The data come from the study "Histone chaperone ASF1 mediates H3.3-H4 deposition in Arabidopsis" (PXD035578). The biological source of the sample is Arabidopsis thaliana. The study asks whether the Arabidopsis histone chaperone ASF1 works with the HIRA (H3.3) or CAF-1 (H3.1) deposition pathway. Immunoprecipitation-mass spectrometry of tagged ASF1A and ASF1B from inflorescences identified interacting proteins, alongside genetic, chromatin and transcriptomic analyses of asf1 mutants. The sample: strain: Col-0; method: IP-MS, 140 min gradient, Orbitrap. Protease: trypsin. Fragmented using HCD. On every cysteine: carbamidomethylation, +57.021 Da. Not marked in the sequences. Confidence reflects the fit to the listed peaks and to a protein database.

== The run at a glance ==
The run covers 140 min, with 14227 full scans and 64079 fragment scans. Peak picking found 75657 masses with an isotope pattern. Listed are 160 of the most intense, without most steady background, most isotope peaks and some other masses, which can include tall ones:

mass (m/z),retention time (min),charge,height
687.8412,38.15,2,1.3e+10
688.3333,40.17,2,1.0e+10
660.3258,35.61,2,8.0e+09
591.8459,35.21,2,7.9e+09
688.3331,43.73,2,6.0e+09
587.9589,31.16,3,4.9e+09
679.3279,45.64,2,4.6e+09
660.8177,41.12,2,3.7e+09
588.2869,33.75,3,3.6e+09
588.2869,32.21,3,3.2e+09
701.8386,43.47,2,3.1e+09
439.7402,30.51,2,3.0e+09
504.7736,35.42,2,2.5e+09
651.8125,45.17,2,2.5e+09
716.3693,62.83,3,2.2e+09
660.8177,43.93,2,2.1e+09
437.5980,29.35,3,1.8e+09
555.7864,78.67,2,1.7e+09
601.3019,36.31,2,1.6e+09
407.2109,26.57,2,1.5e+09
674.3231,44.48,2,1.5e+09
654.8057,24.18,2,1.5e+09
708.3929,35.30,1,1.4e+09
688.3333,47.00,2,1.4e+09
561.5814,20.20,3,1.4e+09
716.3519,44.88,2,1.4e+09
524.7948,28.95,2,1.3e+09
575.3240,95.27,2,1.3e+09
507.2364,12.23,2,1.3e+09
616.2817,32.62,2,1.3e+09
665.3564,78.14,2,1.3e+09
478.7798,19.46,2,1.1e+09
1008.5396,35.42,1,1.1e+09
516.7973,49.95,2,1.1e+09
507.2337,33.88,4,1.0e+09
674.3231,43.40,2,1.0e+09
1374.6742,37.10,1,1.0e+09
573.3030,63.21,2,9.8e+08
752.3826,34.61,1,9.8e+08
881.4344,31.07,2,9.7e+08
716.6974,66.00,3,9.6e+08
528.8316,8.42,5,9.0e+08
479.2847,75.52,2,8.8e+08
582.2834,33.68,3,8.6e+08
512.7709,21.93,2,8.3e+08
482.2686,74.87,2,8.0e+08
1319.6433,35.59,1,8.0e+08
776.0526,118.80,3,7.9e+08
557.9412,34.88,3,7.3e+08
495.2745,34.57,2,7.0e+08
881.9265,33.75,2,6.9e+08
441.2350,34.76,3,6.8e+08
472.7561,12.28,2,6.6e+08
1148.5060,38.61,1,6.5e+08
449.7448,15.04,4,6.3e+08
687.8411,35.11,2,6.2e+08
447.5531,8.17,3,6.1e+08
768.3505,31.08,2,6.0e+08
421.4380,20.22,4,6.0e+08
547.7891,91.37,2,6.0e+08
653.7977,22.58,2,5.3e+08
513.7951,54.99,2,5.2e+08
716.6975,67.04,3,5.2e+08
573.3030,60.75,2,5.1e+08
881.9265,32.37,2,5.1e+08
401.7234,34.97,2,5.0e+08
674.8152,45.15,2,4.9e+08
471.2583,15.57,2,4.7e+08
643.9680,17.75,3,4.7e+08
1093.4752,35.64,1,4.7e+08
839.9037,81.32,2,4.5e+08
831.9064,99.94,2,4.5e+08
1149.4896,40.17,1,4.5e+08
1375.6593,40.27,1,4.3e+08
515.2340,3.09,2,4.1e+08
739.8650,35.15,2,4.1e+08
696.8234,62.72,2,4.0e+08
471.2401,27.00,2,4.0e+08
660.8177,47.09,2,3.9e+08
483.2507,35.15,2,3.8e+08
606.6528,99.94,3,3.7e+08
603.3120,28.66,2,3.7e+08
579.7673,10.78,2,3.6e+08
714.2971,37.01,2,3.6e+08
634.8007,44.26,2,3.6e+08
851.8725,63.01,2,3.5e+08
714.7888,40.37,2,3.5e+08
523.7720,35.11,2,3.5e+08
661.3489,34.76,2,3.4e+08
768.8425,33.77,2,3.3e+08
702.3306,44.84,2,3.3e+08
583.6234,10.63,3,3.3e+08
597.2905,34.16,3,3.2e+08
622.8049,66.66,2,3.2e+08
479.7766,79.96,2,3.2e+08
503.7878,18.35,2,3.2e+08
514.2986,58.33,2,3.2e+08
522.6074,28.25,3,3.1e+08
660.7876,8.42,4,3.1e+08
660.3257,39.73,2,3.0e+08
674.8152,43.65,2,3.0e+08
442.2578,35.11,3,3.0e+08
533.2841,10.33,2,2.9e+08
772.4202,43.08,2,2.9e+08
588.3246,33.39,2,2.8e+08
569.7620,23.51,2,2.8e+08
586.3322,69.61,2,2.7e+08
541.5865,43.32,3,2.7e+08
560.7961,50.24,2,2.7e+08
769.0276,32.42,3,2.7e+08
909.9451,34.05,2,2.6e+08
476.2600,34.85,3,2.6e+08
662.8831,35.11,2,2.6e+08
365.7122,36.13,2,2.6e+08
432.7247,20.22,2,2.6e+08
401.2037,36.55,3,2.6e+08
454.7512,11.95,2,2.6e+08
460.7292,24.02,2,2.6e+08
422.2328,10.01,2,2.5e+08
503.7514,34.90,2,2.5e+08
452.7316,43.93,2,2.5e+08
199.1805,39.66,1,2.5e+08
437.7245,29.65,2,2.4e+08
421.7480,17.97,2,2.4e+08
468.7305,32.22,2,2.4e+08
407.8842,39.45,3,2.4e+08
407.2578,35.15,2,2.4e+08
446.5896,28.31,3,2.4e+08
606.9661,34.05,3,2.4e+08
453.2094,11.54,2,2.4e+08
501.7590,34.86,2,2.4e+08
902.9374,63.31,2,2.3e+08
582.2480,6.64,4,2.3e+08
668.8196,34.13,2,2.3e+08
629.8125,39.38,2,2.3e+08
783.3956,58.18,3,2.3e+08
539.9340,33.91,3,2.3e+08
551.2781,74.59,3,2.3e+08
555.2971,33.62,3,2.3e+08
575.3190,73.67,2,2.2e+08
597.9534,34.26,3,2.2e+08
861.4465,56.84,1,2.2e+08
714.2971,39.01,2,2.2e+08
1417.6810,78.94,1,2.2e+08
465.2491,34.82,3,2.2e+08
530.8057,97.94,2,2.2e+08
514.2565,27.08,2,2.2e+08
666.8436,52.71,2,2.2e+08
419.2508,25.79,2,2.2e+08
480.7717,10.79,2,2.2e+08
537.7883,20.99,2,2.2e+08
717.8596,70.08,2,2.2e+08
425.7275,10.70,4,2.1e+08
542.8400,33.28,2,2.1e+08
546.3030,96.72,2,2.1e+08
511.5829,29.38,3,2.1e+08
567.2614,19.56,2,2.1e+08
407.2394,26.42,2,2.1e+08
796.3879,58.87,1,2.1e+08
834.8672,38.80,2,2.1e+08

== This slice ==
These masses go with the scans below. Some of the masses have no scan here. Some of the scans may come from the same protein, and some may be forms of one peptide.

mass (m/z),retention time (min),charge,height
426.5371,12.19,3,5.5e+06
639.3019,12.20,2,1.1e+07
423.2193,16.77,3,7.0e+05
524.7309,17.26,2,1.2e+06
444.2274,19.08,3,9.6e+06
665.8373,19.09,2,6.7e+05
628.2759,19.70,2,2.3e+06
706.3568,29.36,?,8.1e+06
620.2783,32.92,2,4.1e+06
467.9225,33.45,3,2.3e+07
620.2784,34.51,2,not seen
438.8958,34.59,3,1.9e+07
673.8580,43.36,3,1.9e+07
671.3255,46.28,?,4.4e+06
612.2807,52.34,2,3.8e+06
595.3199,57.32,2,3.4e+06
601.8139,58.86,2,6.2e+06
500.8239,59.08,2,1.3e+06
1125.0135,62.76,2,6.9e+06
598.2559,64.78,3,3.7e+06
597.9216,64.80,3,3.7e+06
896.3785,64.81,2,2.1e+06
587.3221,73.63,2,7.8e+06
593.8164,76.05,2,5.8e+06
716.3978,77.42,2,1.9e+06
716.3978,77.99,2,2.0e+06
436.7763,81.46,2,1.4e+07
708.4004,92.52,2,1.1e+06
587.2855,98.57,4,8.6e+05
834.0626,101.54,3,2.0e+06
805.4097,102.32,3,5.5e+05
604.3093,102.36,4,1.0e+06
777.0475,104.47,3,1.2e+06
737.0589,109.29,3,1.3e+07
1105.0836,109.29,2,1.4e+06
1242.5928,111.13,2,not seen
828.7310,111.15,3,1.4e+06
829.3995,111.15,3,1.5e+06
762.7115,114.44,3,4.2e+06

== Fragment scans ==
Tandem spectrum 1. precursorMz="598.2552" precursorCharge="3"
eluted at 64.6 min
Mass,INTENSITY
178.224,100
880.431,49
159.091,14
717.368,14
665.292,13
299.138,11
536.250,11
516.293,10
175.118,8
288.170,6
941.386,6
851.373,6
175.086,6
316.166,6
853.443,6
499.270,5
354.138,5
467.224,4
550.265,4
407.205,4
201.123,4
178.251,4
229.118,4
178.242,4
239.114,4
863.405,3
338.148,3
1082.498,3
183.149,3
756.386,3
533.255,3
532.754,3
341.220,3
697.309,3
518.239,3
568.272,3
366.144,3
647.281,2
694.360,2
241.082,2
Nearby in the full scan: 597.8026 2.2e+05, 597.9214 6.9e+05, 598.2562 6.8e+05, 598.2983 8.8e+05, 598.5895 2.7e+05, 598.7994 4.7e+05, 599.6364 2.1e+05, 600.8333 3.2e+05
Peptide candidates: {"HTDITEEDWEETMR as its M+1 isotope": "almost certain"}
From: DNA-directed RNA polymerase I subunit 1 (NRPA1, Q9SVY0)
Annotated peaks:
Imm-W: 159.091
y5: 665.292
y4: 536.250
y1: 175.118
b8: 941.386
y6: 851.373
b3: 354.138
b4: 467.224
b5-18: 550.265
y3: 407.205
b2: 239.114
b6: 697.309
y4-18: 518.239
b5: 568.272
y5-18: 647.281

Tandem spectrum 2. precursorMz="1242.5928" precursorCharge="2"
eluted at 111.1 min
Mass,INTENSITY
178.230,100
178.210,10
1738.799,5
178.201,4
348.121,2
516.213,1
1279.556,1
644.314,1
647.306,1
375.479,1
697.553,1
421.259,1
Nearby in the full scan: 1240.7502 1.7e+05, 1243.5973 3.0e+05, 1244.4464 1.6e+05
Peptide candidates: {"SMELSVVPYTVYENEVCSIHK": "about even"}
From: DNA-directed RNA polymerase I subunit 1 (NRPA1, Q9SVY0), if the peptide is right
Annotated peaks:
y14: 1738.799
b3: 348.121
y5: 644.314
b6: 647.306

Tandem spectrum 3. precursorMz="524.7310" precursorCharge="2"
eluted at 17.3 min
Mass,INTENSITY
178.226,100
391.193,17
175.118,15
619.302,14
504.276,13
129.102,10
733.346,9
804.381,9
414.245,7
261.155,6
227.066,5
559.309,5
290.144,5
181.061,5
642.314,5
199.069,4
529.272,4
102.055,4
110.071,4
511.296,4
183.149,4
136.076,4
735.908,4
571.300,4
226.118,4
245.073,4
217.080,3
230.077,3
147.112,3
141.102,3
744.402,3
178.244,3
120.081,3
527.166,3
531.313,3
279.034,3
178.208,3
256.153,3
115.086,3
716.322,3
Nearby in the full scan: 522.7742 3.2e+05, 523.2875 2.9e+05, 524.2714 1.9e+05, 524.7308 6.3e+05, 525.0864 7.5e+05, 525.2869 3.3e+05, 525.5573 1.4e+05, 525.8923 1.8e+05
Peptide candidates: {"EDANDITDR": "almost certain"}
From: DNA-directed RNA polymerase I subunit 1 (NRPA1, Q9SVY0)
Annotated peaks:
y3: 391.193
y1: 175.118
y5: 619.302
y4: 504.276
y6: 733.346
y7: 804.381
b2-18: 227.066
y2: 290.144
a1: 102.055
b2: 245.073
a2: 217.080
b5-18: 527.166
y6-17: 716.322

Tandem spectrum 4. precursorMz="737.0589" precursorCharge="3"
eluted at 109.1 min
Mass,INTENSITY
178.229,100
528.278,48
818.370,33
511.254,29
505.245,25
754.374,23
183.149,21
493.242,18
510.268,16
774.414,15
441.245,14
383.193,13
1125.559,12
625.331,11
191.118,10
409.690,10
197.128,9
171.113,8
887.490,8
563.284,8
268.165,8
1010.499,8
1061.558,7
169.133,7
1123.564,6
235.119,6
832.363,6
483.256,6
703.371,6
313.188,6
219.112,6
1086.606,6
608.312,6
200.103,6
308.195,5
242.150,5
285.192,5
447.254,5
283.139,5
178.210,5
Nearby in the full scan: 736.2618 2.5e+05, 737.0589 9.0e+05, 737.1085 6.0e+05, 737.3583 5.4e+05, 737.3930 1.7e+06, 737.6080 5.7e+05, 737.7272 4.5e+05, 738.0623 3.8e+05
Peptide candidates: {"FATDDPHILLAQIAQQTAQK": "highly likely"}
From: DNA-directed RNA polymerase I subunit 1 (NRPA1, Q9SVY0)
Annotated peaks:
y7: 774.414
a2: 191.118
y8: 887.490
b9: 1010.499
b10: 1123.564
y6: 703.371
b2: 219.112
y10: 1086.606
y4: 447.254

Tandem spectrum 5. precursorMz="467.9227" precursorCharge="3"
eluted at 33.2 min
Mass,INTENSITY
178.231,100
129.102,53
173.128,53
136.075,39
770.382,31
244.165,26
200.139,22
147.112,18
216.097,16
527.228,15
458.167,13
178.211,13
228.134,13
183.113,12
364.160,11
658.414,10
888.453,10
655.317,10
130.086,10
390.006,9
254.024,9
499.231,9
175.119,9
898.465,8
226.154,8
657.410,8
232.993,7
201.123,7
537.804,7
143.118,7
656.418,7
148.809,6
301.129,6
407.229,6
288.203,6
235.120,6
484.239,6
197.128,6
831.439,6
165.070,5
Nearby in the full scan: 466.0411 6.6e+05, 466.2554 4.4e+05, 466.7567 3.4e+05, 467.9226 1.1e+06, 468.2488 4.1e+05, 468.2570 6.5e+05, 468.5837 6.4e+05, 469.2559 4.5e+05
Peptide candidates: {"INLYKPEHYPK": "almost certain"}
From: DNA-directed RNA polymerase I subunit 1 (NRPA1, Q9SVY0)
Annotated peaks:
y1-18: 129.102
Imm-Y: 136.075
y6: 770.382
y2: 244.165
a2: 200.139
y1: 147.112
internal-PEHY: 527.228
b2: 228.134
internal-PEH: 364.160
y5-18: 655.317
y1-17: 130.086
y2-18: 226.154
y3: 407.229

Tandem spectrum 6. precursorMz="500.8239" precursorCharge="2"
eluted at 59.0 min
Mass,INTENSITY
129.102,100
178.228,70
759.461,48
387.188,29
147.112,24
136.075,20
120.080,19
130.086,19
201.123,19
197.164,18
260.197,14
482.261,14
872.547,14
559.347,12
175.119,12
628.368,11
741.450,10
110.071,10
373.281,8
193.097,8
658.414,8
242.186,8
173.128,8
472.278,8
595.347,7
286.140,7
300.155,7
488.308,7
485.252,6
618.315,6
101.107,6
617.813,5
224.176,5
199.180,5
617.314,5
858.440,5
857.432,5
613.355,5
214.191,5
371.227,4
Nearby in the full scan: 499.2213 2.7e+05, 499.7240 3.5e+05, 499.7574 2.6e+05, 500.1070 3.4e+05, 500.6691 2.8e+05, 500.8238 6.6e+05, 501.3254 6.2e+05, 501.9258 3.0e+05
Peptide candidates: {"KITVADIIK": "almost certain"}
From: DNA-directed RNA polymerase I subunit 1 (NRPA1, Q9SVY0)
Annotated peaks:
y1-18: 129.102
y7: 759.461
internal-TVAD: 387.188
y1: 147.112
y1-17: 130.086
y2: 260.197
y8: 872.547
y5: 559.347
b6: 628.368
b7: 741.450
y3: 373.281
y6: 658.414
b2: 242.186
internal-VAD: 286.140
internal-ADI: 300.155
y4: 488.308
a1: 101.107
b2-18: 224.176
a2: 214.191
b7^2: 371.227

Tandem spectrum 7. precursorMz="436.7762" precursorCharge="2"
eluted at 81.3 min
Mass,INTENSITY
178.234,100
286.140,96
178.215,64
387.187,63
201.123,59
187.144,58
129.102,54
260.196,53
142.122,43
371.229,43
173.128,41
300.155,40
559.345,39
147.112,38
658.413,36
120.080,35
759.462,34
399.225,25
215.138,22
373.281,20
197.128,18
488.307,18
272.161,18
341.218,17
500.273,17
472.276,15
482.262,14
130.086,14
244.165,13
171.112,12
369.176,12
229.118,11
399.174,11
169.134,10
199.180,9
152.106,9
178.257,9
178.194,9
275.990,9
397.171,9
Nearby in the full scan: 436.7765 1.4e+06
Relative to scan 6, this peptide measures about 128.10 Da lighter. Shared peaks include that scan's y1, y2, y3, y4, y5, y6 and y7. Moved by the same mass: that scan's b6 to 500.273 (b5 here).
Peptide candidates: {"ITVADIIK": "almost certain"}
From: DNA-directed RNA polymerase I subunit 1 (NRPA1, Q9SVY0)
Annotated peaks:
internal-VAD: 286.140
internal-TVAD: 387.187
a2: 187.144
y1-18: 129.102
y2: 260.196
y7-18^2: 371.229
internal-ADI: 300.155
y5: 559.345
y1: 147.112
y6: 658.413
y7: 759.462
internal-VADI: 399.225
b2: 215.138
y3: 373.281
b2-18: 197.128
y4: 488.307
internal-TVA: 272.161
b5: 500.273
a5: 472.276
b5-18: 482.262
y1-17: 130.086

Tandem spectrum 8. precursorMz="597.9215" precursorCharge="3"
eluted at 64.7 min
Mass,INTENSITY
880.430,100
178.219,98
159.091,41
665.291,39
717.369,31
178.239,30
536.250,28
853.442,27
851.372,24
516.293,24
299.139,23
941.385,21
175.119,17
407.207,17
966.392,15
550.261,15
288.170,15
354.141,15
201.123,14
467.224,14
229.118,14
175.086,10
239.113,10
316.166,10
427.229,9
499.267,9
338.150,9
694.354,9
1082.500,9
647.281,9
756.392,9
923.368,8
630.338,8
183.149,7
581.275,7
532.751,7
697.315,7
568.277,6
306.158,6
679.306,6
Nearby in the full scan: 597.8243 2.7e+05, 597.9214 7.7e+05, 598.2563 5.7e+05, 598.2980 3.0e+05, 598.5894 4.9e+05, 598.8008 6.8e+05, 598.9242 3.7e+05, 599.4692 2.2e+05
Peptide candidates: {"HTDITEEDWEETMR": "almost certain"}
From: DNA-directed RNA polymerase I subunit 1 (NRPA1, Q9SVY0)
Annotated peaks:
Imm-W: 159.091
y5: 665.291
y4: 536.250
y6: 851.372
b8: 941.385
y1: 175.119
y3: 407.207
y7: 966.392
b5-18: 550.261
b3: 354.141
b4: 467.224
b2: 239.113
y5-18: 647.281
b8-18: 923.368
b6: 697.315
b5: 568.277
y2: 306.158
b6-18: 679.306

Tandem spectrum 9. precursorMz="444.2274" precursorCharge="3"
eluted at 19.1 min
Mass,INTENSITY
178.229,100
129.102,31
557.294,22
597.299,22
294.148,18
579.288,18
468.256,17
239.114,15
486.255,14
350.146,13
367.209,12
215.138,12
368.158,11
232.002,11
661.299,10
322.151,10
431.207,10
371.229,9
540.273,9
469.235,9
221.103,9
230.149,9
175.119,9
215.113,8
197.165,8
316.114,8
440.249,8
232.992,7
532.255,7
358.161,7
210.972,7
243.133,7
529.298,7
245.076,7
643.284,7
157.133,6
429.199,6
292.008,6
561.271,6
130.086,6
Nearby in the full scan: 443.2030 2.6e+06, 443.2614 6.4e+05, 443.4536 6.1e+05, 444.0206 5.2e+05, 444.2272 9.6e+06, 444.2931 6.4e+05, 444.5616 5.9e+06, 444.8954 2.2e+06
Peptide candidates: {"KLEDAIETHM[Oxidation]K": "almost certain"}
From: DNA-directed RNA polymerase I subunit 1 (NRPA1, Q9SVY0)
Annotated peaks:
y1-18: 129.102
b5: 557.294
y5-64: 597.299
y2: 294.148
y4-64: 468.256
b4: 486.255
internal-ETH-18: 350.146
y3-64: 367.209
internal-ETH: 368.158
y5: 661.299
y5-18^2: 322.151
y3: 431.207
b3: 371.229
b4-17: 469.235
y2-64: 230.149
internal-EDA: 316.114
y4: 532.255
internal-LED: 358.161
a5: 529.298
y5-18: 643.284
internal-LEDA: 429.199
y1-17: 130.086

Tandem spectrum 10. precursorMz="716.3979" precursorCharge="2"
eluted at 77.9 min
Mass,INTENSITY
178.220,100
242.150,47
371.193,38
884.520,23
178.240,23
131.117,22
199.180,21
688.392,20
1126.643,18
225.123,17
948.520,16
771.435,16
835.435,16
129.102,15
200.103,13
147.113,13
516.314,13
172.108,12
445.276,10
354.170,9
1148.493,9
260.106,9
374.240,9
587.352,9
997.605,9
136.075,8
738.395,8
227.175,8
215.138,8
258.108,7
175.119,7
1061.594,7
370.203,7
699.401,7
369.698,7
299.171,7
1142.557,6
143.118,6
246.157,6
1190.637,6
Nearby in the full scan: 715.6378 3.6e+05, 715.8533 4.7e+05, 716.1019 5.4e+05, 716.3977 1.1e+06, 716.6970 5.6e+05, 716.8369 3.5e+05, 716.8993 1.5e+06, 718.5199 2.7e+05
Peptide candidates: {"LQEILM[Oxidation]TAAANIK": "almost certain"}
From: DNA-directed RNA polymerase I subunit 1 (NRPA1, Q9SVY0)
Annotated peaks:
b2: 242.150
b3: 371.193
y9-64: 884.520
y7: 688.392
y11-64: 1126.643
b2-17: 225.123
y9: 948.520
y8-64: 771.435
y8: 835.435
y1-18: 129.102
y1: 147.113
y5: 516.314
y4: 445.276
b3-17: 354.170
y3: 374.240
y6: 587.352
y10-64: 997.605
y10: 1061.594
internal-ANI: 299.171
y11: 1190.637

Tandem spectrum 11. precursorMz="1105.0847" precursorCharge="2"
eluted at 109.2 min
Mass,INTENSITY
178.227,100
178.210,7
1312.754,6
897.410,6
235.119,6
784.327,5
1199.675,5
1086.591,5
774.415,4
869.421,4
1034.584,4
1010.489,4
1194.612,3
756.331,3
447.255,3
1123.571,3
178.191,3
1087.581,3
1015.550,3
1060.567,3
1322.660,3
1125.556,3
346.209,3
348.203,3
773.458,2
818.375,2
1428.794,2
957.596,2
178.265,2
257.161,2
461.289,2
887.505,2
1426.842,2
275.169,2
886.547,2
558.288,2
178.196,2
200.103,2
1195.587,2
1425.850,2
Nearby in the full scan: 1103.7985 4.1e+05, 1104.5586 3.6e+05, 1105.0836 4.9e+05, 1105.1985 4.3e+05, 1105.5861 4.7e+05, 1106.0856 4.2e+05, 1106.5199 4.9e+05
The same neutral mass as scan 4, at another charge and at about the same time. The peaks in common include that scan's b9, b10, y4, y7, y8 and y10.
Peptide candidates: {"FATDDPHILLAQIAQQTAQK": "almost certain"}
From: DNA-directed RNA polymerase I subunit 1 (NRPA1, Q9SVY0)
Annotated peaks:
y12: 1312.754
b8: 897.410
b7: 784.327
y11: 1199.675
y10: 1086.591
y7: 774.415
b9: 1010.489
b11: 1194.612
a7: 756.331
y4: 447.255
b10: 1123.571
y9: 1015.550
b12: 1322.660
y3: 346.209
internal-PHI: 348.203
y2-18: 257.161
internal-PHIL: 461.289
y8: 887.505
y13 iso1: 1426.842
y2: 275.169
y5-17: 558.288
y13: 1425.850

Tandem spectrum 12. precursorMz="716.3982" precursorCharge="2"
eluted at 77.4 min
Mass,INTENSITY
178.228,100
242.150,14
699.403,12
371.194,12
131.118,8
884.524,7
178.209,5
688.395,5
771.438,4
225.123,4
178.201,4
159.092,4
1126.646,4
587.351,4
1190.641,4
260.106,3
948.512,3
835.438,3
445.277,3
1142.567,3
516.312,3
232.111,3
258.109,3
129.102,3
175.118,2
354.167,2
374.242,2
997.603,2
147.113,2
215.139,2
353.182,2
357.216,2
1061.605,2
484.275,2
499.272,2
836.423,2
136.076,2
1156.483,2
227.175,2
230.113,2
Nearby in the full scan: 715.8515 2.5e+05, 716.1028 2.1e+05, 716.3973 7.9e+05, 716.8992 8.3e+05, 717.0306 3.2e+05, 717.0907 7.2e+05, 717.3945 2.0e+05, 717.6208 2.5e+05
Same precursor as scan 10. The peaks in common include that scan's y4, y5, y6, y7, y8, y9, y10 and y11.
Peptide candidates: {"LQEILM[Oxidation]TAAANIK": "almost certain"}
From: DNA-directed RNA polymerase I subunit 1 (NRPA1, Q9SVY0)
Annotated peaks:
b2: 242.150
b3: 371.194
y9-64: 884.524
y7: 688.395
y8-64: 771.438
b2-17: 225.123
y11-64: 1126.646
y6: 587.351
y11: 1190.641
y9: 948.512
y8: 835.438
y4: 445.277
y5: 516.312
y1-18: 129.102
b3-17: 354.167
y3: 374.242
y10-64: 997.603
y1: 147.113
b3-18: 353.182
y3-17: 357.216
y10: 1061.605
b4: 484.275

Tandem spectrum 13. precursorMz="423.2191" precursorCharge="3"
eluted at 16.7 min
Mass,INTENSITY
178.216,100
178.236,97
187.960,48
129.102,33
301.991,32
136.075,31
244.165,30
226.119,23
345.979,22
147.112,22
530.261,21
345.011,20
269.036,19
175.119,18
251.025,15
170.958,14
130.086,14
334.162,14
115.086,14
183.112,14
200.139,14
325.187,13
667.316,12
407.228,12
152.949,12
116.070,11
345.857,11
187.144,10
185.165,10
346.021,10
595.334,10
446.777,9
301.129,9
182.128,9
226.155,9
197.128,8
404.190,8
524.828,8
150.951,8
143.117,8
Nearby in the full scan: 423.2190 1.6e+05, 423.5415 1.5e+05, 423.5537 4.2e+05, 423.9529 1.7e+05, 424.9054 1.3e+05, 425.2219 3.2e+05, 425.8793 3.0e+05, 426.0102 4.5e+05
Peptide candidates: {"PQVIYHGDNPK": "almost certain"}
From: DNA-directed RNA polymerase I subunit 1 (NRPA1, Q9SVY0)
Annotated peaks:
y1-18: 129.102
Imm-Y: 136.075
y2: 244.165
b2: 226.119
y1: 147.112
y5: 530.261
y1-17: 130.086
y6^2: 334.162
b3: 325.187
y6: 667.316
y2-18: 226.155

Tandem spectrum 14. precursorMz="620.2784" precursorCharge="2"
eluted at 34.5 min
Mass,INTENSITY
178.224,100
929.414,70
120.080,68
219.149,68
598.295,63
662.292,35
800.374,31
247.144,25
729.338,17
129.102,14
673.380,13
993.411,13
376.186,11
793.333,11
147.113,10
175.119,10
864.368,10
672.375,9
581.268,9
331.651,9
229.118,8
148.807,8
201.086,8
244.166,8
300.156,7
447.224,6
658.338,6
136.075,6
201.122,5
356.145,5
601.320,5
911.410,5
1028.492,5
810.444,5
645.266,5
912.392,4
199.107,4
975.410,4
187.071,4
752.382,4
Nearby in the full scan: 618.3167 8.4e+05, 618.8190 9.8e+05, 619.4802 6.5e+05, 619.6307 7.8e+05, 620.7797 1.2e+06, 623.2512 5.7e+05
Peptide candidates: {"FVEAMPM[Oxidation]NER": "almost certain"}
From: DNA-directed RNA polymerase I subunit 1 (NRPA1, Q9SVY0)
Annotated peaks:
y8-64: 929.414
Imm-F: 120.080
a2: 219.149
y5-64: 598.295
y5: 662.292
y7-64: 800.374
b2: 247.144
y6-64: 729.338
y8: 993.411
b3: 376.186
y6: 793.333
y1: 175.119
y7: 864.368
y5^2: 331.651
internal-VEA: 300.156
b4: 447.224
y5-17: 645.266
y8-18: 975.410

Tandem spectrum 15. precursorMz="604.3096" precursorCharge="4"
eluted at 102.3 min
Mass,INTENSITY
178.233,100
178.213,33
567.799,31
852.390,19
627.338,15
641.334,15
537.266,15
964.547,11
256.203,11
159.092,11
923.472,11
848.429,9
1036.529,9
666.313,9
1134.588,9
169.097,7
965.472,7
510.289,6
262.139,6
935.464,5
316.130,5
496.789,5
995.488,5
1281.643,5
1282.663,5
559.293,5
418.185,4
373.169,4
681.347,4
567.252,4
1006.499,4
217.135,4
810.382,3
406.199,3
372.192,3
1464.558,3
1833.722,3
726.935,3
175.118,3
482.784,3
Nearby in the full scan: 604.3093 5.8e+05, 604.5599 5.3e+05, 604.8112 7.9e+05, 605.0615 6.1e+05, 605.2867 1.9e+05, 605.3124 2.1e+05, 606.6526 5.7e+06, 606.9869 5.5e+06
Peptide candidates: {"KASPALHASGVDFPALWEFQDK": "highly likely"}
From: DNA-directed RNA polymerase I subunit 1 (NRPA1, Q9SVY0)
Annotated peaks:
b12^2: 567.799
y6: 852.390
b13^2: 641.334
y4: 537.266
Imm-W: 159.092
y5: 666.313
b12: 1134.588
y7: 965.472
b11^2: 510.289
y2: 262.139
b13: 1281.643
b12-17^2: 559.293
y6-17^2: 418.185
y3-17: 373.169
b14-17^2: 681.347
y3-18: 372.192

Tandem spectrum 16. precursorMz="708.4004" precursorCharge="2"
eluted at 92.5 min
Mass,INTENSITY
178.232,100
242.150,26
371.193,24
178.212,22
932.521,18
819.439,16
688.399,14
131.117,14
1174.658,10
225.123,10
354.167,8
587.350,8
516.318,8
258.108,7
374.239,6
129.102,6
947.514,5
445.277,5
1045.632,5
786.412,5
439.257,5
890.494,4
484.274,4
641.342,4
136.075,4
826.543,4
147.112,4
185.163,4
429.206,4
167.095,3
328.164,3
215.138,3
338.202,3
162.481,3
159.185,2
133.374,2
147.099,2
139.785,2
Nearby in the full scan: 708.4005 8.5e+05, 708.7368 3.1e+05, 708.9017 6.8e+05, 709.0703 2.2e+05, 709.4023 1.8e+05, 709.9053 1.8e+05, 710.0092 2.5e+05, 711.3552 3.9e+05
Relative to scan 10, this peptide measures about 16.00 Da lighter. Recurring here: that scan's b2, b3, y1, y3, y4, y5, y6 and y7. Shifted by that mass: scan 10's y8 to 819.439, y9 to 932.521, y11 to 1174.658.
Peptide candidates: {"LQEILMTAAANIK": "almost certain"}
From: DNA-directed RNA polymerase I subunit 1 (NRPA1, Q9SVY0)
Annotated peaks:
b2: 242.150
b3: 371.193
y9: 932.521
y8: 819.439
y7: 688.399
y11: 1174.658
b2-17: 225.123
b3-17: 354.167
y6: 587.350
y5: 516.318
internal-QE: 258.108
y3: 374.239
y1-18: 129.102
y4: 445.277
b4: 484.274
y1: 147.112
internal-AAAN: 328.164

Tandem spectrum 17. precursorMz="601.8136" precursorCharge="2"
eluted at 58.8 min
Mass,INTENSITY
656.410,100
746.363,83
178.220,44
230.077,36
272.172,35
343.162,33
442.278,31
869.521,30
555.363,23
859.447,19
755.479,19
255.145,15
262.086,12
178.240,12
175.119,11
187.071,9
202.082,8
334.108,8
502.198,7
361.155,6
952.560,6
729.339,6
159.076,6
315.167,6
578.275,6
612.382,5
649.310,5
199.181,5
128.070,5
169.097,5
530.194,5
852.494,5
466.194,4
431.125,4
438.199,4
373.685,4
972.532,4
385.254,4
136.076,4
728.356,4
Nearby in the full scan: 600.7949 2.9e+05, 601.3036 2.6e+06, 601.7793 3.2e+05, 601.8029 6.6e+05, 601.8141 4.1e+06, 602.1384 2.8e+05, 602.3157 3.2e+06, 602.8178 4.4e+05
Peptide candidates: {"GEM[Oxidation]NVTLGIPR": "almost certain"}
From: DNA-directed RNA polymerase I subunit 1 (NRPA1, Q9SVY0)
Annotated peaks:
y6: 656.410
y2: 272.172
y4: 442.278
y8: 869.521
y5: 555.363
y7: 755.479
y2-17: 255.145
internal-M[Oxidation]N: 262.086
y1: 175.119
b2: 187.071
b3: 334.108
internal-M[Oxidation]NV: 361.155
y9-64: 952.560
a2: 159.076
internal-NVT: 315.167
b5-17: 530.194
y8-17: 852.494
b4-17: 431.125
y3: 385.254
Likely also present: NDILPAMASNR (2+), giving b2 230.077, b3 343.162, y5 578.275, y6 649.310, y7 746.363, y8 859.447, y9 972.532

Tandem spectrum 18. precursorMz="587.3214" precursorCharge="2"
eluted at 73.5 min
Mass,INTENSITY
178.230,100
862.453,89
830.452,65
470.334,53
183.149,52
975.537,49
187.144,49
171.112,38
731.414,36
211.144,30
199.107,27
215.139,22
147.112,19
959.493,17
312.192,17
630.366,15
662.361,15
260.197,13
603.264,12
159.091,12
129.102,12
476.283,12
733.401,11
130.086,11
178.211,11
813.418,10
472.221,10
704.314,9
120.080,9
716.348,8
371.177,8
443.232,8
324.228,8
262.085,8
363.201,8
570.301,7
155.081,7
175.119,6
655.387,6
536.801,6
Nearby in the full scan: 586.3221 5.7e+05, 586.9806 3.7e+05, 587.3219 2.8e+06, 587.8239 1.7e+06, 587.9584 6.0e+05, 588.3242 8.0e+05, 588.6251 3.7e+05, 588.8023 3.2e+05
Peptide candidates: {"TPIMTCPLLK": "almost certain"}
From: DNA-directed RNA polymerase I subunit 1 (NRPA1, Q9SVY0)
Annotated peaks:
y7: 862.453
y4: 470.334
internal-PI-28: 183.149
y8: 975.537
a2: 171.112
y6: 731.414
internal-PI: 211.144
b2: 199.107
y1: 147.112
b3: 312.192
y5: 630.366
y2: 260.197
internal-PIMTC: 603.264
y1-18: 129.102
y1-17: 130.086
internal-TCPL: 472.221
b6: 704.314
internal-CPL: 371.177
b4: 443.232
internal-PLL: 324.228
internal-TC: 262.085
y9^2: 536.801

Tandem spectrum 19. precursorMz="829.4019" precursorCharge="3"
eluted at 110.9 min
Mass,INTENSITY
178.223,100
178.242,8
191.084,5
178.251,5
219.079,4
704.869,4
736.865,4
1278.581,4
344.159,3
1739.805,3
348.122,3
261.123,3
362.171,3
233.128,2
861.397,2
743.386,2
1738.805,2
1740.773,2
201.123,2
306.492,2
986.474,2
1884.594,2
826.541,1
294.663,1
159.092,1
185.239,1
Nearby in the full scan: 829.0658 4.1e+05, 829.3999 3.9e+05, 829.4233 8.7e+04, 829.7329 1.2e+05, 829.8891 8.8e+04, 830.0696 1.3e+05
Peptide candidates: {"SMELSVVPYTVYENEVCSIHK as its M+2 isotope": "highly likely"}
From: DNA-directed RNA polymerase I subunit 1 (NRPA1, Q9SVY0)
Annotated peaks:
a2: 191.084
b2: 219.079
y10: 1278.581
y14 iso1: 1739.805
b3: 348.122
y14-17^2: 861.397
y6: 743.386
y14: 1738.805
y8: 986.474

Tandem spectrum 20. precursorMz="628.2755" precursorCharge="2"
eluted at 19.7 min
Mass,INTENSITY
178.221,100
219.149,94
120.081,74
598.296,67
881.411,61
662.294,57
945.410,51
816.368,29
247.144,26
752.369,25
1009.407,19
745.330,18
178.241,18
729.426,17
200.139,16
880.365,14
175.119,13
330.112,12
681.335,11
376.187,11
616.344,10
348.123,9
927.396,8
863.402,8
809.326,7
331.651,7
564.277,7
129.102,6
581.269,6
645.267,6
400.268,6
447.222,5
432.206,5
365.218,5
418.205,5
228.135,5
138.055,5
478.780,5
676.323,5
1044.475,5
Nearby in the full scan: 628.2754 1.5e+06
Relative to scan 14, this peptide measures about 15.99 Da heavier. Recurring here: scan 14's b2, b3, b4, y1, y5 and y5^2. Shifted by that mass: that scan's y6 to 809.326, y7 to 880.365, y8 to 1009.407.
Peptide candidates: {"FVEAM[Oxidation]PM[Oxidation]NER": "almost certain"}
From: DNA-directed RNA polymerase I subunit 1 (NRPA1, Q9SVY0)
Annotated peaks:
a2: 219.149
Imm-F: 120.081
y5-64: 598.296
y5: 662.294
y8-64: 945.410
y7-64: 816.368
b2: 247.144
y8: 1009.407
y6-64: 745.330
y7: 880.365
y1: 175.119
internal-EAM[Oxidation]-18: 330.112
b3: 376.187
internal-EAM[Oxidation]: 348.123
y6: 809.326
y5^2: 331.651
y5-17: 645.267
b4: 447.222
y3: 418.205
y9-64: 1044.475

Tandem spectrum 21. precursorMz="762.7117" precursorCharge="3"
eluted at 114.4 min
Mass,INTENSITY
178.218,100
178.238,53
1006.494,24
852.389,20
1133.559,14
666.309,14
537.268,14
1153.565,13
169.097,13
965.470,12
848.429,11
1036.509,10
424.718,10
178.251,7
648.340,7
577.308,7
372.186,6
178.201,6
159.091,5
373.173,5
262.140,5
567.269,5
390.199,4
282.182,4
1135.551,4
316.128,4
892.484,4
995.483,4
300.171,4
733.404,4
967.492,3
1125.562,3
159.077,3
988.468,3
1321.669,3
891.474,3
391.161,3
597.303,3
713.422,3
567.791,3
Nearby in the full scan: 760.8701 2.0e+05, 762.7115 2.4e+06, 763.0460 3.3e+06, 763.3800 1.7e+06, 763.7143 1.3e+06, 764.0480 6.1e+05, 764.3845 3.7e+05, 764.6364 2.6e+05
Against scan 15, the neutral mass is about 128.10 Da lighter. Recurring here: scan 15's y2, y4, y5, y6 and y7. Moved by the same mass: scan 15's b12 to 1006.494 (b11 here), b13 to 1153.565 (b12 here).
Peptide candidates: {"ASPALHASGVDFPALWEFQDK": "almost certain"}
From: DNA-directed RNA polymerase I subunit 1 (NRPA1, Q9SVY0)
Annotated peaks:
b11: 1006.494
y6: 852.389
y9: 1133.559
y5: 666.309
y4: 537.268
b12: 1153.565
internal-PA: 169.097
y7: 965.470
y8: 1036.509
b7: 648.340
b6: 577.308
y3-18: 372.186
Imm-W: 159.091
y3-17: 373.173
y2: 262.140
y3: 390.199
internal-PAL: 282.182
b12-18: 1135.551
internal-WE: 316.128
internal-LW: 300.171
a12: 1125.562
b2: 159.077
b10: 891.474
internal-FQD: 391.161
internal-PALWE: 597.303

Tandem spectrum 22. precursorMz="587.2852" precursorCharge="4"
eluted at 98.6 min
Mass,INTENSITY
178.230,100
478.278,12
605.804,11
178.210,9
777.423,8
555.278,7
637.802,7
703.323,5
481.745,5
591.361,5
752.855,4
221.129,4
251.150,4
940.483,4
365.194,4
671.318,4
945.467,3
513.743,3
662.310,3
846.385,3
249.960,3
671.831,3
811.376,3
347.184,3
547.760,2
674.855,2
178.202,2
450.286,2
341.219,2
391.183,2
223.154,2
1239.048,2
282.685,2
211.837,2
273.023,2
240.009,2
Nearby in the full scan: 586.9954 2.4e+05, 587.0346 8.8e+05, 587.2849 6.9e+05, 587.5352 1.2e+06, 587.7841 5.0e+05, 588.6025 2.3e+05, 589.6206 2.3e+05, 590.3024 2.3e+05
Peptide candidates: {"HLNLIADYMTFSGGYRPM[Oxidation]SR as its M+1 isotope": "highly likely"}
From: DNA-directed RNA polymerase I subunit 1 (NRPA1, Q9SVY0)
Annotated peaks:
b4: 478.278
y11-64^2: 605.804
b7: 777.423
y11^2: 637.802
y12^2: 703.323
y9-64^2: 481.745
b5: 591.361
b2: 251.150
b8: 940.483
b3: 365.194
y12-64^2: 671.318
y9^2: 513.743
b3-18: 347.184
internal-LNL: 341.219
a2: 223.154

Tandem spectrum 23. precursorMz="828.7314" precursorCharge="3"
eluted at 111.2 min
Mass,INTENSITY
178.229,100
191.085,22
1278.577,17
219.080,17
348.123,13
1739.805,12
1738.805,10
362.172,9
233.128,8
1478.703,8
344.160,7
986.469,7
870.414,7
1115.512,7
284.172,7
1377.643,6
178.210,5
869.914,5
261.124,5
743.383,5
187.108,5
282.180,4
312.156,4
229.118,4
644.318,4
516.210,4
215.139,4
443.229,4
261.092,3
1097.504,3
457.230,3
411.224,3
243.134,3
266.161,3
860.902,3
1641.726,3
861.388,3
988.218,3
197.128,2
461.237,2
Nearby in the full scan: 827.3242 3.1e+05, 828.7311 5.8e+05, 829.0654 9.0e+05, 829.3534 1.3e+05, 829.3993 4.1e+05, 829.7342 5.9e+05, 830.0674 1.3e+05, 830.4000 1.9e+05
Peptide candidates: {"SMELSVVPYTVYENEVCSIHK": "almost certain"}
From: DNA-directed RNA polymerase I subunit 1 (NRPA1, Q9SVY0)
Annotated peaks:
a2: 191.085
y10: 1278.577
b2: 219.080
b3: 348.123
y14 iso1: 1739.805
y14: 1738.805
internal-PYT: 362.172
internal-PY-28: 233.128
y12: 1478.703
internal-PYT-18: 344.160
y8: 986.469
y14^2 iso1: 870.414
y9: 1115.512
y2: 284.172
y11: 1377.643
y14^2: 869.914
internal-PY: 261.124
y6: 743.383
internal-SV: 187.108
internal-EV: 229.118
y5: 644.318
internal-EL-28: 215.139
internal-ME: 261.092
y9-18: 1097.504
internal-EL: 243.134
y2-18: 266.161
y14-18^2: 860.902
y14-17^2: 861.388
internal-VP: 197.128
internal-VPYT: 461.237

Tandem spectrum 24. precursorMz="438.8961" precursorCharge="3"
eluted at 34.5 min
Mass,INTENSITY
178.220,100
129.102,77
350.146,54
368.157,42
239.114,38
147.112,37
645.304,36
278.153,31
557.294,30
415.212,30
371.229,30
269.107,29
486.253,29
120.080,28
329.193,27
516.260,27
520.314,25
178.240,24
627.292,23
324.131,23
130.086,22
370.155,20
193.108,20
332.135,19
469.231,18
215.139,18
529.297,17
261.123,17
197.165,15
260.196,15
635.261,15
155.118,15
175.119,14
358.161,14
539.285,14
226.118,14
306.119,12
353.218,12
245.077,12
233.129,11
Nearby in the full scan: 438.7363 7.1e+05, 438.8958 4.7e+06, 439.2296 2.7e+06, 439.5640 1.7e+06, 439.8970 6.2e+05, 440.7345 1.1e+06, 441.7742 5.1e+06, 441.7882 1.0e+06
Against scan 9, this peptide measures about 15.99 Da lighter. The peaks in common include that scan's b3, b4 and b5. Shifted by that mass: that scan's y2 to 278.153, y3 to 415.212, y4 to 516.260, y5 to 645.304.
Peptide candidates: {"KLEDAIETHMK": "almost certain"}
From: DNA-directed RNA polymerase I subunit 1 (NRPA1, Q9SVY0)
Annotated peaks:
y1-18: 129.102
internal-ETH-18: 350.146
internal-ETH: 368.157
y1: 147.112
y5: 645.304
y2: 278.153
b5: 557.294
y3: 415.212
b3: 371.229
b4: 486.253
y4: 516.260
y5-18: 627.292
y1-17: 130.086
internal-THM: 370.155
b4-17: 469.231
a5: 529.297
y2-17: 261.123
internal-LED: 358.161
b5-18: 539.285
b3-18: 353.218

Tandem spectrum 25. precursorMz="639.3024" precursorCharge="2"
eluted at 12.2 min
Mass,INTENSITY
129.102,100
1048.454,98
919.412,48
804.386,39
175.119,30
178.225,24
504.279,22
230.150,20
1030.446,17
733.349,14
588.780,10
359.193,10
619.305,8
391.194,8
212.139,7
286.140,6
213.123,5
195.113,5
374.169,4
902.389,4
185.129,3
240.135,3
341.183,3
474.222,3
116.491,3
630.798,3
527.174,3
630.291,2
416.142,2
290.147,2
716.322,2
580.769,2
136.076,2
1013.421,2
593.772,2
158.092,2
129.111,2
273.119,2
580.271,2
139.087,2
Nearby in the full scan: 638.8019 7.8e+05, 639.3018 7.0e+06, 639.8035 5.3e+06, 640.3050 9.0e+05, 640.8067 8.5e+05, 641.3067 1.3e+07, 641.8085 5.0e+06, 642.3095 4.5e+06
Compared with scan 3, the neutral mass is about 229.14 Da heavier. The peaks in common include scan 3's y1, y2, y3, y4, y5, y6 and y7. Moved by the same mass: that scan's b2 to 474.222 (b4 here).
Peptide candidates: {"TKEDANDITDR": "almost certain"}
From: DNA-directed RNA polymerase I subunit 1 (NRPA1, Q9SVY0)
Annotated peaks:
y9: 1048.454
y8: 919.412
y7: 804.386
y1: 175.119
y4: 504.279
b2: 230.150
y9-18: 1030.446
y6: 733.349
y10^2: 588.780
b3: 359.193
y5: 619.305
y3: 391.194
b2-18: 212.139
b2-17: 213.123
y3-17: 374.169
y8-17: 902.389
b3-18: 341.183
b4: 474.222
internal-DAND: 416.142
y2: 290.147
y6-17: 716.322
y10-17^2 iso1: 580.769
y1-17: 158.092
y2-17: 273.119
y10-17^2: 580.271

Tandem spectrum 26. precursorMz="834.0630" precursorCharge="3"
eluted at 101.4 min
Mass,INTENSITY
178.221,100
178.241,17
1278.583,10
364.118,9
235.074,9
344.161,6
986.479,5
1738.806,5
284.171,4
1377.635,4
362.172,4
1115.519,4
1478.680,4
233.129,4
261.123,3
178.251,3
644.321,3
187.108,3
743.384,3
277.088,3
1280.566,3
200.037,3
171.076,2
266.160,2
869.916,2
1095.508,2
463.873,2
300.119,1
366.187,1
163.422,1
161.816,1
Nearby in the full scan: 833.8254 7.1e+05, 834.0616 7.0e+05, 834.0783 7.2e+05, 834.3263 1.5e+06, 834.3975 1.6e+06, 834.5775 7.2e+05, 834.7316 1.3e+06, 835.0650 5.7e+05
Relative to scan 23, the neutral mass is about 15.99 Da heavier. Shared peaks include scan 23's y6, y8, y9, y10, y11, y12, y14 and y14^2. Moved by the same mass: that scan's b2 to 235.074, b3 to 364.118.
Peptide candidates: {"SM[Oxidation]ELSVVPYTVYENEVCSIHK": "almost certain"}
From: DNA-directed RNA polymerase I subunit 1 (NRPA1, Q9SVY0)
Annotated peaks:
y10: 1278.583
b3: 364.118
b2: 235.074
internal-PYT-18: 344.161
y8: 986.479
y14: 1738.806
y2: 284.171
y11: 1377.635
internal-PYT: 362.172
y9: 1115.519
y12: 1478.680
y5: 644.321
y6: 743.384
b2-64: 171.076
y2-18: 266.160
y14^2: 869.916
b3-64: 300.119

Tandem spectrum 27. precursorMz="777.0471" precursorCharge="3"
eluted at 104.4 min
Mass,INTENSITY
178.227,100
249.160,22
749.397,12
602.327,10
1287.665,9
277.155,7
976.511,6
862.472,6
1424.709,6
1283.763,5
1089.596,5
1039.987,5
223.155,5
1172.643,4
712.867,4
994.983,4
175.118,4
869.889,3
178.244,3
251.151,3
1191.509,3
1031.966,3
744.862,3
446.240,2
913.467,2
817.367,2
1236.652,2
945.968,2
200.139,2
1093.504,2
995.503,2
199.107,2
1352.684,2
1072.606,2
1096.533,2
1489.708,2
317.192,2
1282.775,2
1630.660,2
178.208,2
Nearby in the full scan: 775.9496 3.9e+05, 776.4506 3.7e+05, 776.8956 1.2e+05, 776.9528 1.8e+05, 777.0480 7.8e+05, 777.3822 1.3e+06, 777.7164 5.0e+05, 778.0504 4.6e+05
Peptide candidates: {"YLYSNSIHDM[Oxidation]LNIFGVEAAR": "almost certain"}
From: DNA-directed RNA polymerase I subunit 1 (NRPA1, Q9SVY0)
Annotated peaks:
a2: 249.160
y7: 749.397
y6: 602.327
y12-64: 1287.665
b2: 277.155
y9: 976.511
y8: 862.472
y10: 1089.596
y11-64: 1172.643
y13-64^2: 712.867
y1: 175.118
y13^2: 744.862
y4: 446.240
y11: 1236.652
b9: 1093.504
y3: 317.192

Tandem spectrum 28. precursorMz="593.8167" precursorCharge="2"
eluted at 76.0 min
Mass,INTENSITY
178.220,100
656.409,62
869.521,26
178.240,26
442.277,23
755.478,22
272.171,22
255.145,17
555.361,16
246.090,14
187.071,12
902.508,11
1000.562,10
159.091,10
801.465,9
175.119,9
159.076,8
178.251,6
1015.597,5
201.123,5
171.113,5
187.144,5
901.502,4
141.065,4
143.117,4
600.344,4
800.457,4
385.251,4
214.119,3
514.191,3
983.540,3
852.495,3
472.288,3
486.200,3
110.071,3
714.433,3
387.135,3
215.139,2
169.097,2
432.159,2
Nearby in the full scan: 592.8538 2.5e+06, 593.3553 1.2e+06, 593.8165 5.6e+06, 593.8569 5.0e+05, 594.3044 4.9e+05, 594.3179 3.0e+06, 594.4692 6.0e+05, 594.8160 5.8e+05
Compared with scan 17, this peptide measures about 15.99 Da lighter. Shared peaks include scan 17's y1, y2, y3, y4, y5, y6, y7 and y8.
Peptide candidates: {"GEMNVTLGIPR": "almost certain"}
From: DNA-directed RNA polymerase I subunit 1 (NRPA1, Q9SVY0)
Annotated peaks:
y6: 656.409
y8: 869.521
y4: 442.277
y7: 755.478
y2: 272.171
y2-17: 255.145
y5: 555.361
internal-MN: 246.090
b2: 187.071
y9: 1000.562
y1: 175.119
a2: 159.076
internal-VT: 201.123
internal-LG: 171.113
internal-TL-28: 187.144
internal-LG-28: 143.117
y3: 385.251
internal-NV: 214.119
y9-17: 983.540
y8-17: 852.495
internal-TL: 215.139
b4: 432.159

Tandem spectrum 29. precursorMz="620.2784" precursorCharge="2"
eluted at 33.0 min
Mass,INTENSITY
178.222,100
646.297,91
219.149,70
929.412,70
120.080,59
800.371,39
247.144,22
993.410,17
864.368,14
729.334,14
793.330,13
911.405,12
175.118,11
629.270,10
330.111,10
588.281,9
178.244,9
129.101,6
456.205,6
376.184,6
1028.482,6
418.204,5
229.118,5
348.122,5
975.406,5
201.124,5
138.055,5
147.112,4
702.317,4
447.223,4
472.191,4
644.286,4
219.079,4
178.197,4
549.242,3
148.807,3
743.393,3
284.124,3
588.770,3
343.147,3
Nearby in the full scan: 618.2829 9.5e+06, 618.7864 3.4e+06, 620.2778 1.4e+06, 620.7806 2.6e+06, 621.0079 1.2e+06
Same precursor as scan 14. A modification may sit on another residue here, which would move the fragments between the two sites. Recurring here: that scan's b2, b3, b4, y1, y6, y7 and y8.
Peptide candidates: {"FVEAM[Oxidation]PMNER": "almost certain"}
From: DNA-directed RNA polymerase I subunit 1 (NRPA1, Q9SVY0)
Annotated peaks:
y5: 646.297
a2: 219.149
y8-64: 929.412
Imm-F: 120.080
y7-64: 800.371
b2: 247.144
y8: 993.410
y7: 864.368
y6-64: 729.334
y6: 793.330
y1: 175.118
y5-17: 629.270
internal-EAM[Oxidation]-18: 330.111
parent-64^2: 588.281
b3: 376.184
y9-64: 1028.482
y3: 418.204
internal-VE: 229.118
internal-EAM[Oxidation]: 348.122
y8-18: 975.406
internal-VE-28: 201.124
b4: 447.223
internal-AM[Oxidation]: 219.079
y4: 549.242

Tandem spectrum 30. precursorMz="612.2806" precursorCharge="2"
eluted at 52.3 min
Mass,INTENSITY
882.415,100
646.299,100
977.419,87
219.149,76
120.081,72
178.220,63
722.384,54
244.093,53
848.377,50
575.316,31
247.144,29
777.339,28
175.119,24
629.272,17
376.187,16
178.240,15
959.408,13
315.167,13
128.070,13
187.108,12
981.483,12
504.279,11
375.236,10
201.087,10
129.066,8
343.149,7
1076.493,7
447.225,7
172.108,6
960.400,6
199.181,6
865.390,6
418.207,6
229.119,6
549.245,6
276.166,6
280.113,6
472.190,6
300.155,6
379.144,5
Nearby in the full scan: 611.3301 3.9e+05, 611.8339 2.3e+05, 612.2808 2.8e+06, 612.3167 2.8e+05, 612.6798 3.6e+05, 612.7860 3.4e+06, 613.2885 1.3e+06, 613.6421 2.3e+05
Compared with scan 14, the neutral mass is about 16.00 Da lighter. Shared peaks include that scan's b2, b3, b4 and y1. Moved by the same mass: that scan's y5 to 646.299, y6 to 777.339, y7 to 848.377, y8 to 977.419.
Peptide candidates: {"FVEAMPMNER": "almost certain"}
From: DNA-directed RNA polymerase I subunit 1 (NRPA1, Q9SVY0)
Annotated peaks:
y5: 646.299
y8: 977.419
a2: 219.149
Imm-F: 120.081
internal-NE: 244.093
y7: 848.377
b2: 247.144
y6: 777.339
y1: 175.119
y5-17: 629.272
b3: 376.187
y8-18: 959.408
internal-EA: 201.087
y9: 1076.493
b4: 447.225
y8-17: 960.400
y3: 418.207
internal-VE: 229.119
y4: 549.245
internal-PMNE: 472.190
internal-VEA: 300.155

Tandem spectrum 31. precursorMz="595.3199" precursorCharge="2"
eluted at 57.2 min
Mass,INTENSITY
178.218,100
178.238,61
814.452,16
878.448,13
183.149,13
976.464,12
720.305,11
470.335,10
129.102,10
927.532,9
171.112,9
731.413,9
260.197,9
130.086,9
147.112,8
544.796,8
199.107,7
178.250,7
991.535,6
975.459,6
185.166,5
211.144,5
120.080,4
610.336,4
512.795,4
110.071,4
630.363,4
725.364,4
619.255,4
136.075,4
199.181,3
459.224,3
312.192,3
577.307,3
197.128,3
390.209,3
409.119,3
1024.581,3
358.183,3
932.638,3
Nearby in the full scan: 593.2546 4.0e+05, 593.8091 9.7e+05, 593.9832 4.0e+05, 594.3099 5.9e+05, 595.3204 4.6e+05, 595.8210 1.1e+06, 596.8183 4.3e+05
Compared with scan 18, this peptide measures about 16.00 Da heavier. The peaks in common include that scan's b2, b3, y1, y2, y4, y5 and y6. Shifted by that mass, divided by the ion's charge: that scan's b4 to 459.224, b6 to 720.305, y7 to 878.448, y8 to 991.535, y9^2 to 544.796.
Peptide candidates: {"TPIM[Oxidation]TCPLLK": "almost certain"}
From: DNA-directed RNA polymerase I subunit 1 (NRPA1, Q9SVY0)
Annotated peaks:
y7-64: 814.452
y7: 878.448
b6: 720.305
y4: 470.335
y1-18: 129.102
y8-64: 927.532
a2: 171.112
y6: 731.413
y2: 260.197
y1-17: 130.086
y1: 147.112
y9^2: 544.796
b2: 199.107
y8: 991.535
y9-64^2: 512.795
y5: 630.363
internal-PIM[Oxidation]TC: 619.255
b4: 459.224
b3: 312.192
internal-M[Oxidation]TC: 409.119
y9-64: 1024.581

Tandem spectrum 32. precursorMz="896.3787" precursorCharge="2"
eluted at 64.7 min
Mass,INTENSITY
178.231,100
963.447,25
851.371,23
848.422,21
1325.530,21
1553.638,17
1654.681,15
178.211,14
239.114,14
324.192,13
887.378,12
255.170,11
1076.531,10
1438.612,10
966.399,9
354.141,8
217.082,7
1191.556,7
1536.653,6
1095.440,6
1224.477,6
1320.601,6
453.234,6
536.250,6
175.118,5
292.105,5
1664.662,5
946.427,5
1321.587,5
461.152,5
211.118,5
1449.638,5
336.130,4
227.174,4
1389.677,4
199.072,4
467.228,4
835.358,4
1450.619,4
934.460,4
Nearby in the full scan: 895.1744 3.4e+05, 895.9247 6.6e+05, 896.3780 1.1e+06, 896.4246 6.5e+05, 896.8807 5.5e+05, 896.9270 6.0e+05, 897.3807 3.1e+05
Same neutral mass as scan 8, in a different charge state and at about the same time. Recurring here: scan 8's b2, b3, b4, y1, y4, y6 and y7.
Peptide candidates: {"HTDITEEDWEETMR": "almost certain"}
From: DNA-directed RNA polymerase I subunit 1 (NRPA1, Q9SVY0)
Annotated peaks:
y6: 851.371
y10: 1325.530
y12: 1553.638
y13: 1654.681
b2: 239.114
parent-18^2: 887.378
y11: 1438.612
y7: 966.399
b3: 354.141
y8: 1095.440
y9: 1224.477
y4: 536.250
y1: 175.118
a2: 211.118
b3-18: 336.130
b4: 467.228

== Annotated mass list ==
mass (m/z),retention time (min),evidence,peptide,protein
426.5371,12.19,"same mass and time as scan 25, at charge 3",TKEDANDITDR,NRPA1
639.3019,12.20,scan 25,TKEDANDITDR,NRPA1
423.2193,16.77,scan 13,PQVIYHGDNPK,NRPA1
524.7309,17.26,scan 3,EDANDITDR,NRPA1
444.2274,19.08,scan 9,KLEDAIETHM[Oxidation]K,NRPA1
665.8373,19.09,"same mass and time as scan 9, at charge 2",KLEDAIETHM[Oxidation]K,NRPA1
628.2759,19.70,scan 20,FVEAM[Oxidation]PM[Oxidation]NER,NRPA1
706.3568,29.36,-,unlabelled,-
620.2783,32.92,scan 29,FVEAM[Oxidation]PMNER,NRPA1
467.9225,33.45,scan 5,INLYKPEHYPK,NRPA1
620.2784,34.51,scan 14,FVEAMPM[Oxidation]NER,NRPA1
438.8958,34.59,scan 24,KLEDAIETHMK,NRPA1
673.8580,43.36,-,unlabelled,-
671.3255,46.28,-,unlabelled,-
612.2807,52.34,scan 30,FVEAMPMNER,NRPA1
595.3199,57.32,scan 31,TPIM[Oxidation]TCPLLK,NRPA1
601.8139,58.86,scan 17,GEM[Oxidation]NVTLGIPR,NRPA1
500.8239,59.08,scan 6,KITVADIIK,NRPA1
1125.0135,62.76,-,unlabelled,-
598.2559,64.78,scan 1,HTDITEEDWEETMR as its M+1 isotope,NRPA1
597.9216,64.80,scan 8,HTDITEEDWEETMR,NRPA1
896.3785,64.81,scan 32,HTDITEEDWEETMR,NRPA1
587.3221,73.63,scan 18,TPIMTCPLLK,NRPA1
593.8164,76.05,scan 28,GEMNVTLGIPR,NRPA1
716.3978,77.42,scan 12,LQEILM[Oxidation]TAAANIK,NRPA1
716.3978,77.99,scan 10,LQEILM[Oxidation]TAAANIK,NRPA1
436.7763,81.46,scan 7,ITVADIIK,NRPA1
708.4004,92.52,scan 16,LQEILMTAAANIK,NRPA1
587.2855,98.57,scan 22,HLNLIADYMTFSGGYRPM[Oxidation]SR as its M+1 isotope,NRPA1
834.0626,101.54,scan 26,SM[Oxidation]ELSVVPYTVYENEVCSIHK,NRPA1
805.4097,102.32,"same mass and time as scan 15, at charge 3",KASPALHASGVDFPALWEFQDK,NRPA1
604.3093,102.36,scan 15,KASPALHASGVDFPALWEFQDK,NRPA1
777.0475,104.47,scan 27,YLYSNSIHDM[Oxidation]LNIFGVEAAR,NRPA1
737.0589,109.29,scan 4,FATDDPHILLAQIAQQTAQK,NRPA1
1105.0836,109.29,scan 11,FATDDPHILLAQIAQQTAQK,NRPA1
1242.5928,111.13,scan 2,SMELSVVPYTVYENEVCSIHK (uncertain),"NRPA1, if the peptide is right"
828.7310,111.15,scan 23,SMELSVVPYTVYENEVCSIHK,NRPA1
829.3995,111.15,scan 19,SMELSVVPYTVYENEVCSIHK as its M+2 isotope,NRPA1
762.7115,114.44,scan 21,ASPALHASGVDFPALWEFQDK,NRPA1

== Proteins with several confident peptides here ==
- Scans 1, 3, 4, 5, 6, 7, 8, 9, 10, 11, 12, 13, 14, 15, 16, 17, 18, 19, 20, 21, 22, 23, 24, 25, 26, 27, 28, 29, 30, 31 and 32: 18 peptides of DNA-directed RNA polymerase I subunit 1 (NRPA1, Q9SVY0). These scans cover residues 1119-1128, 1184-1217, 1220-1230, 1233-1262, 1265-1289, 1295-1305, 1461-1480, 1500-1510, 1521-1542, 1547-1566 and 1588-1607 of its 1670 residues. Scan 2 may belong here too.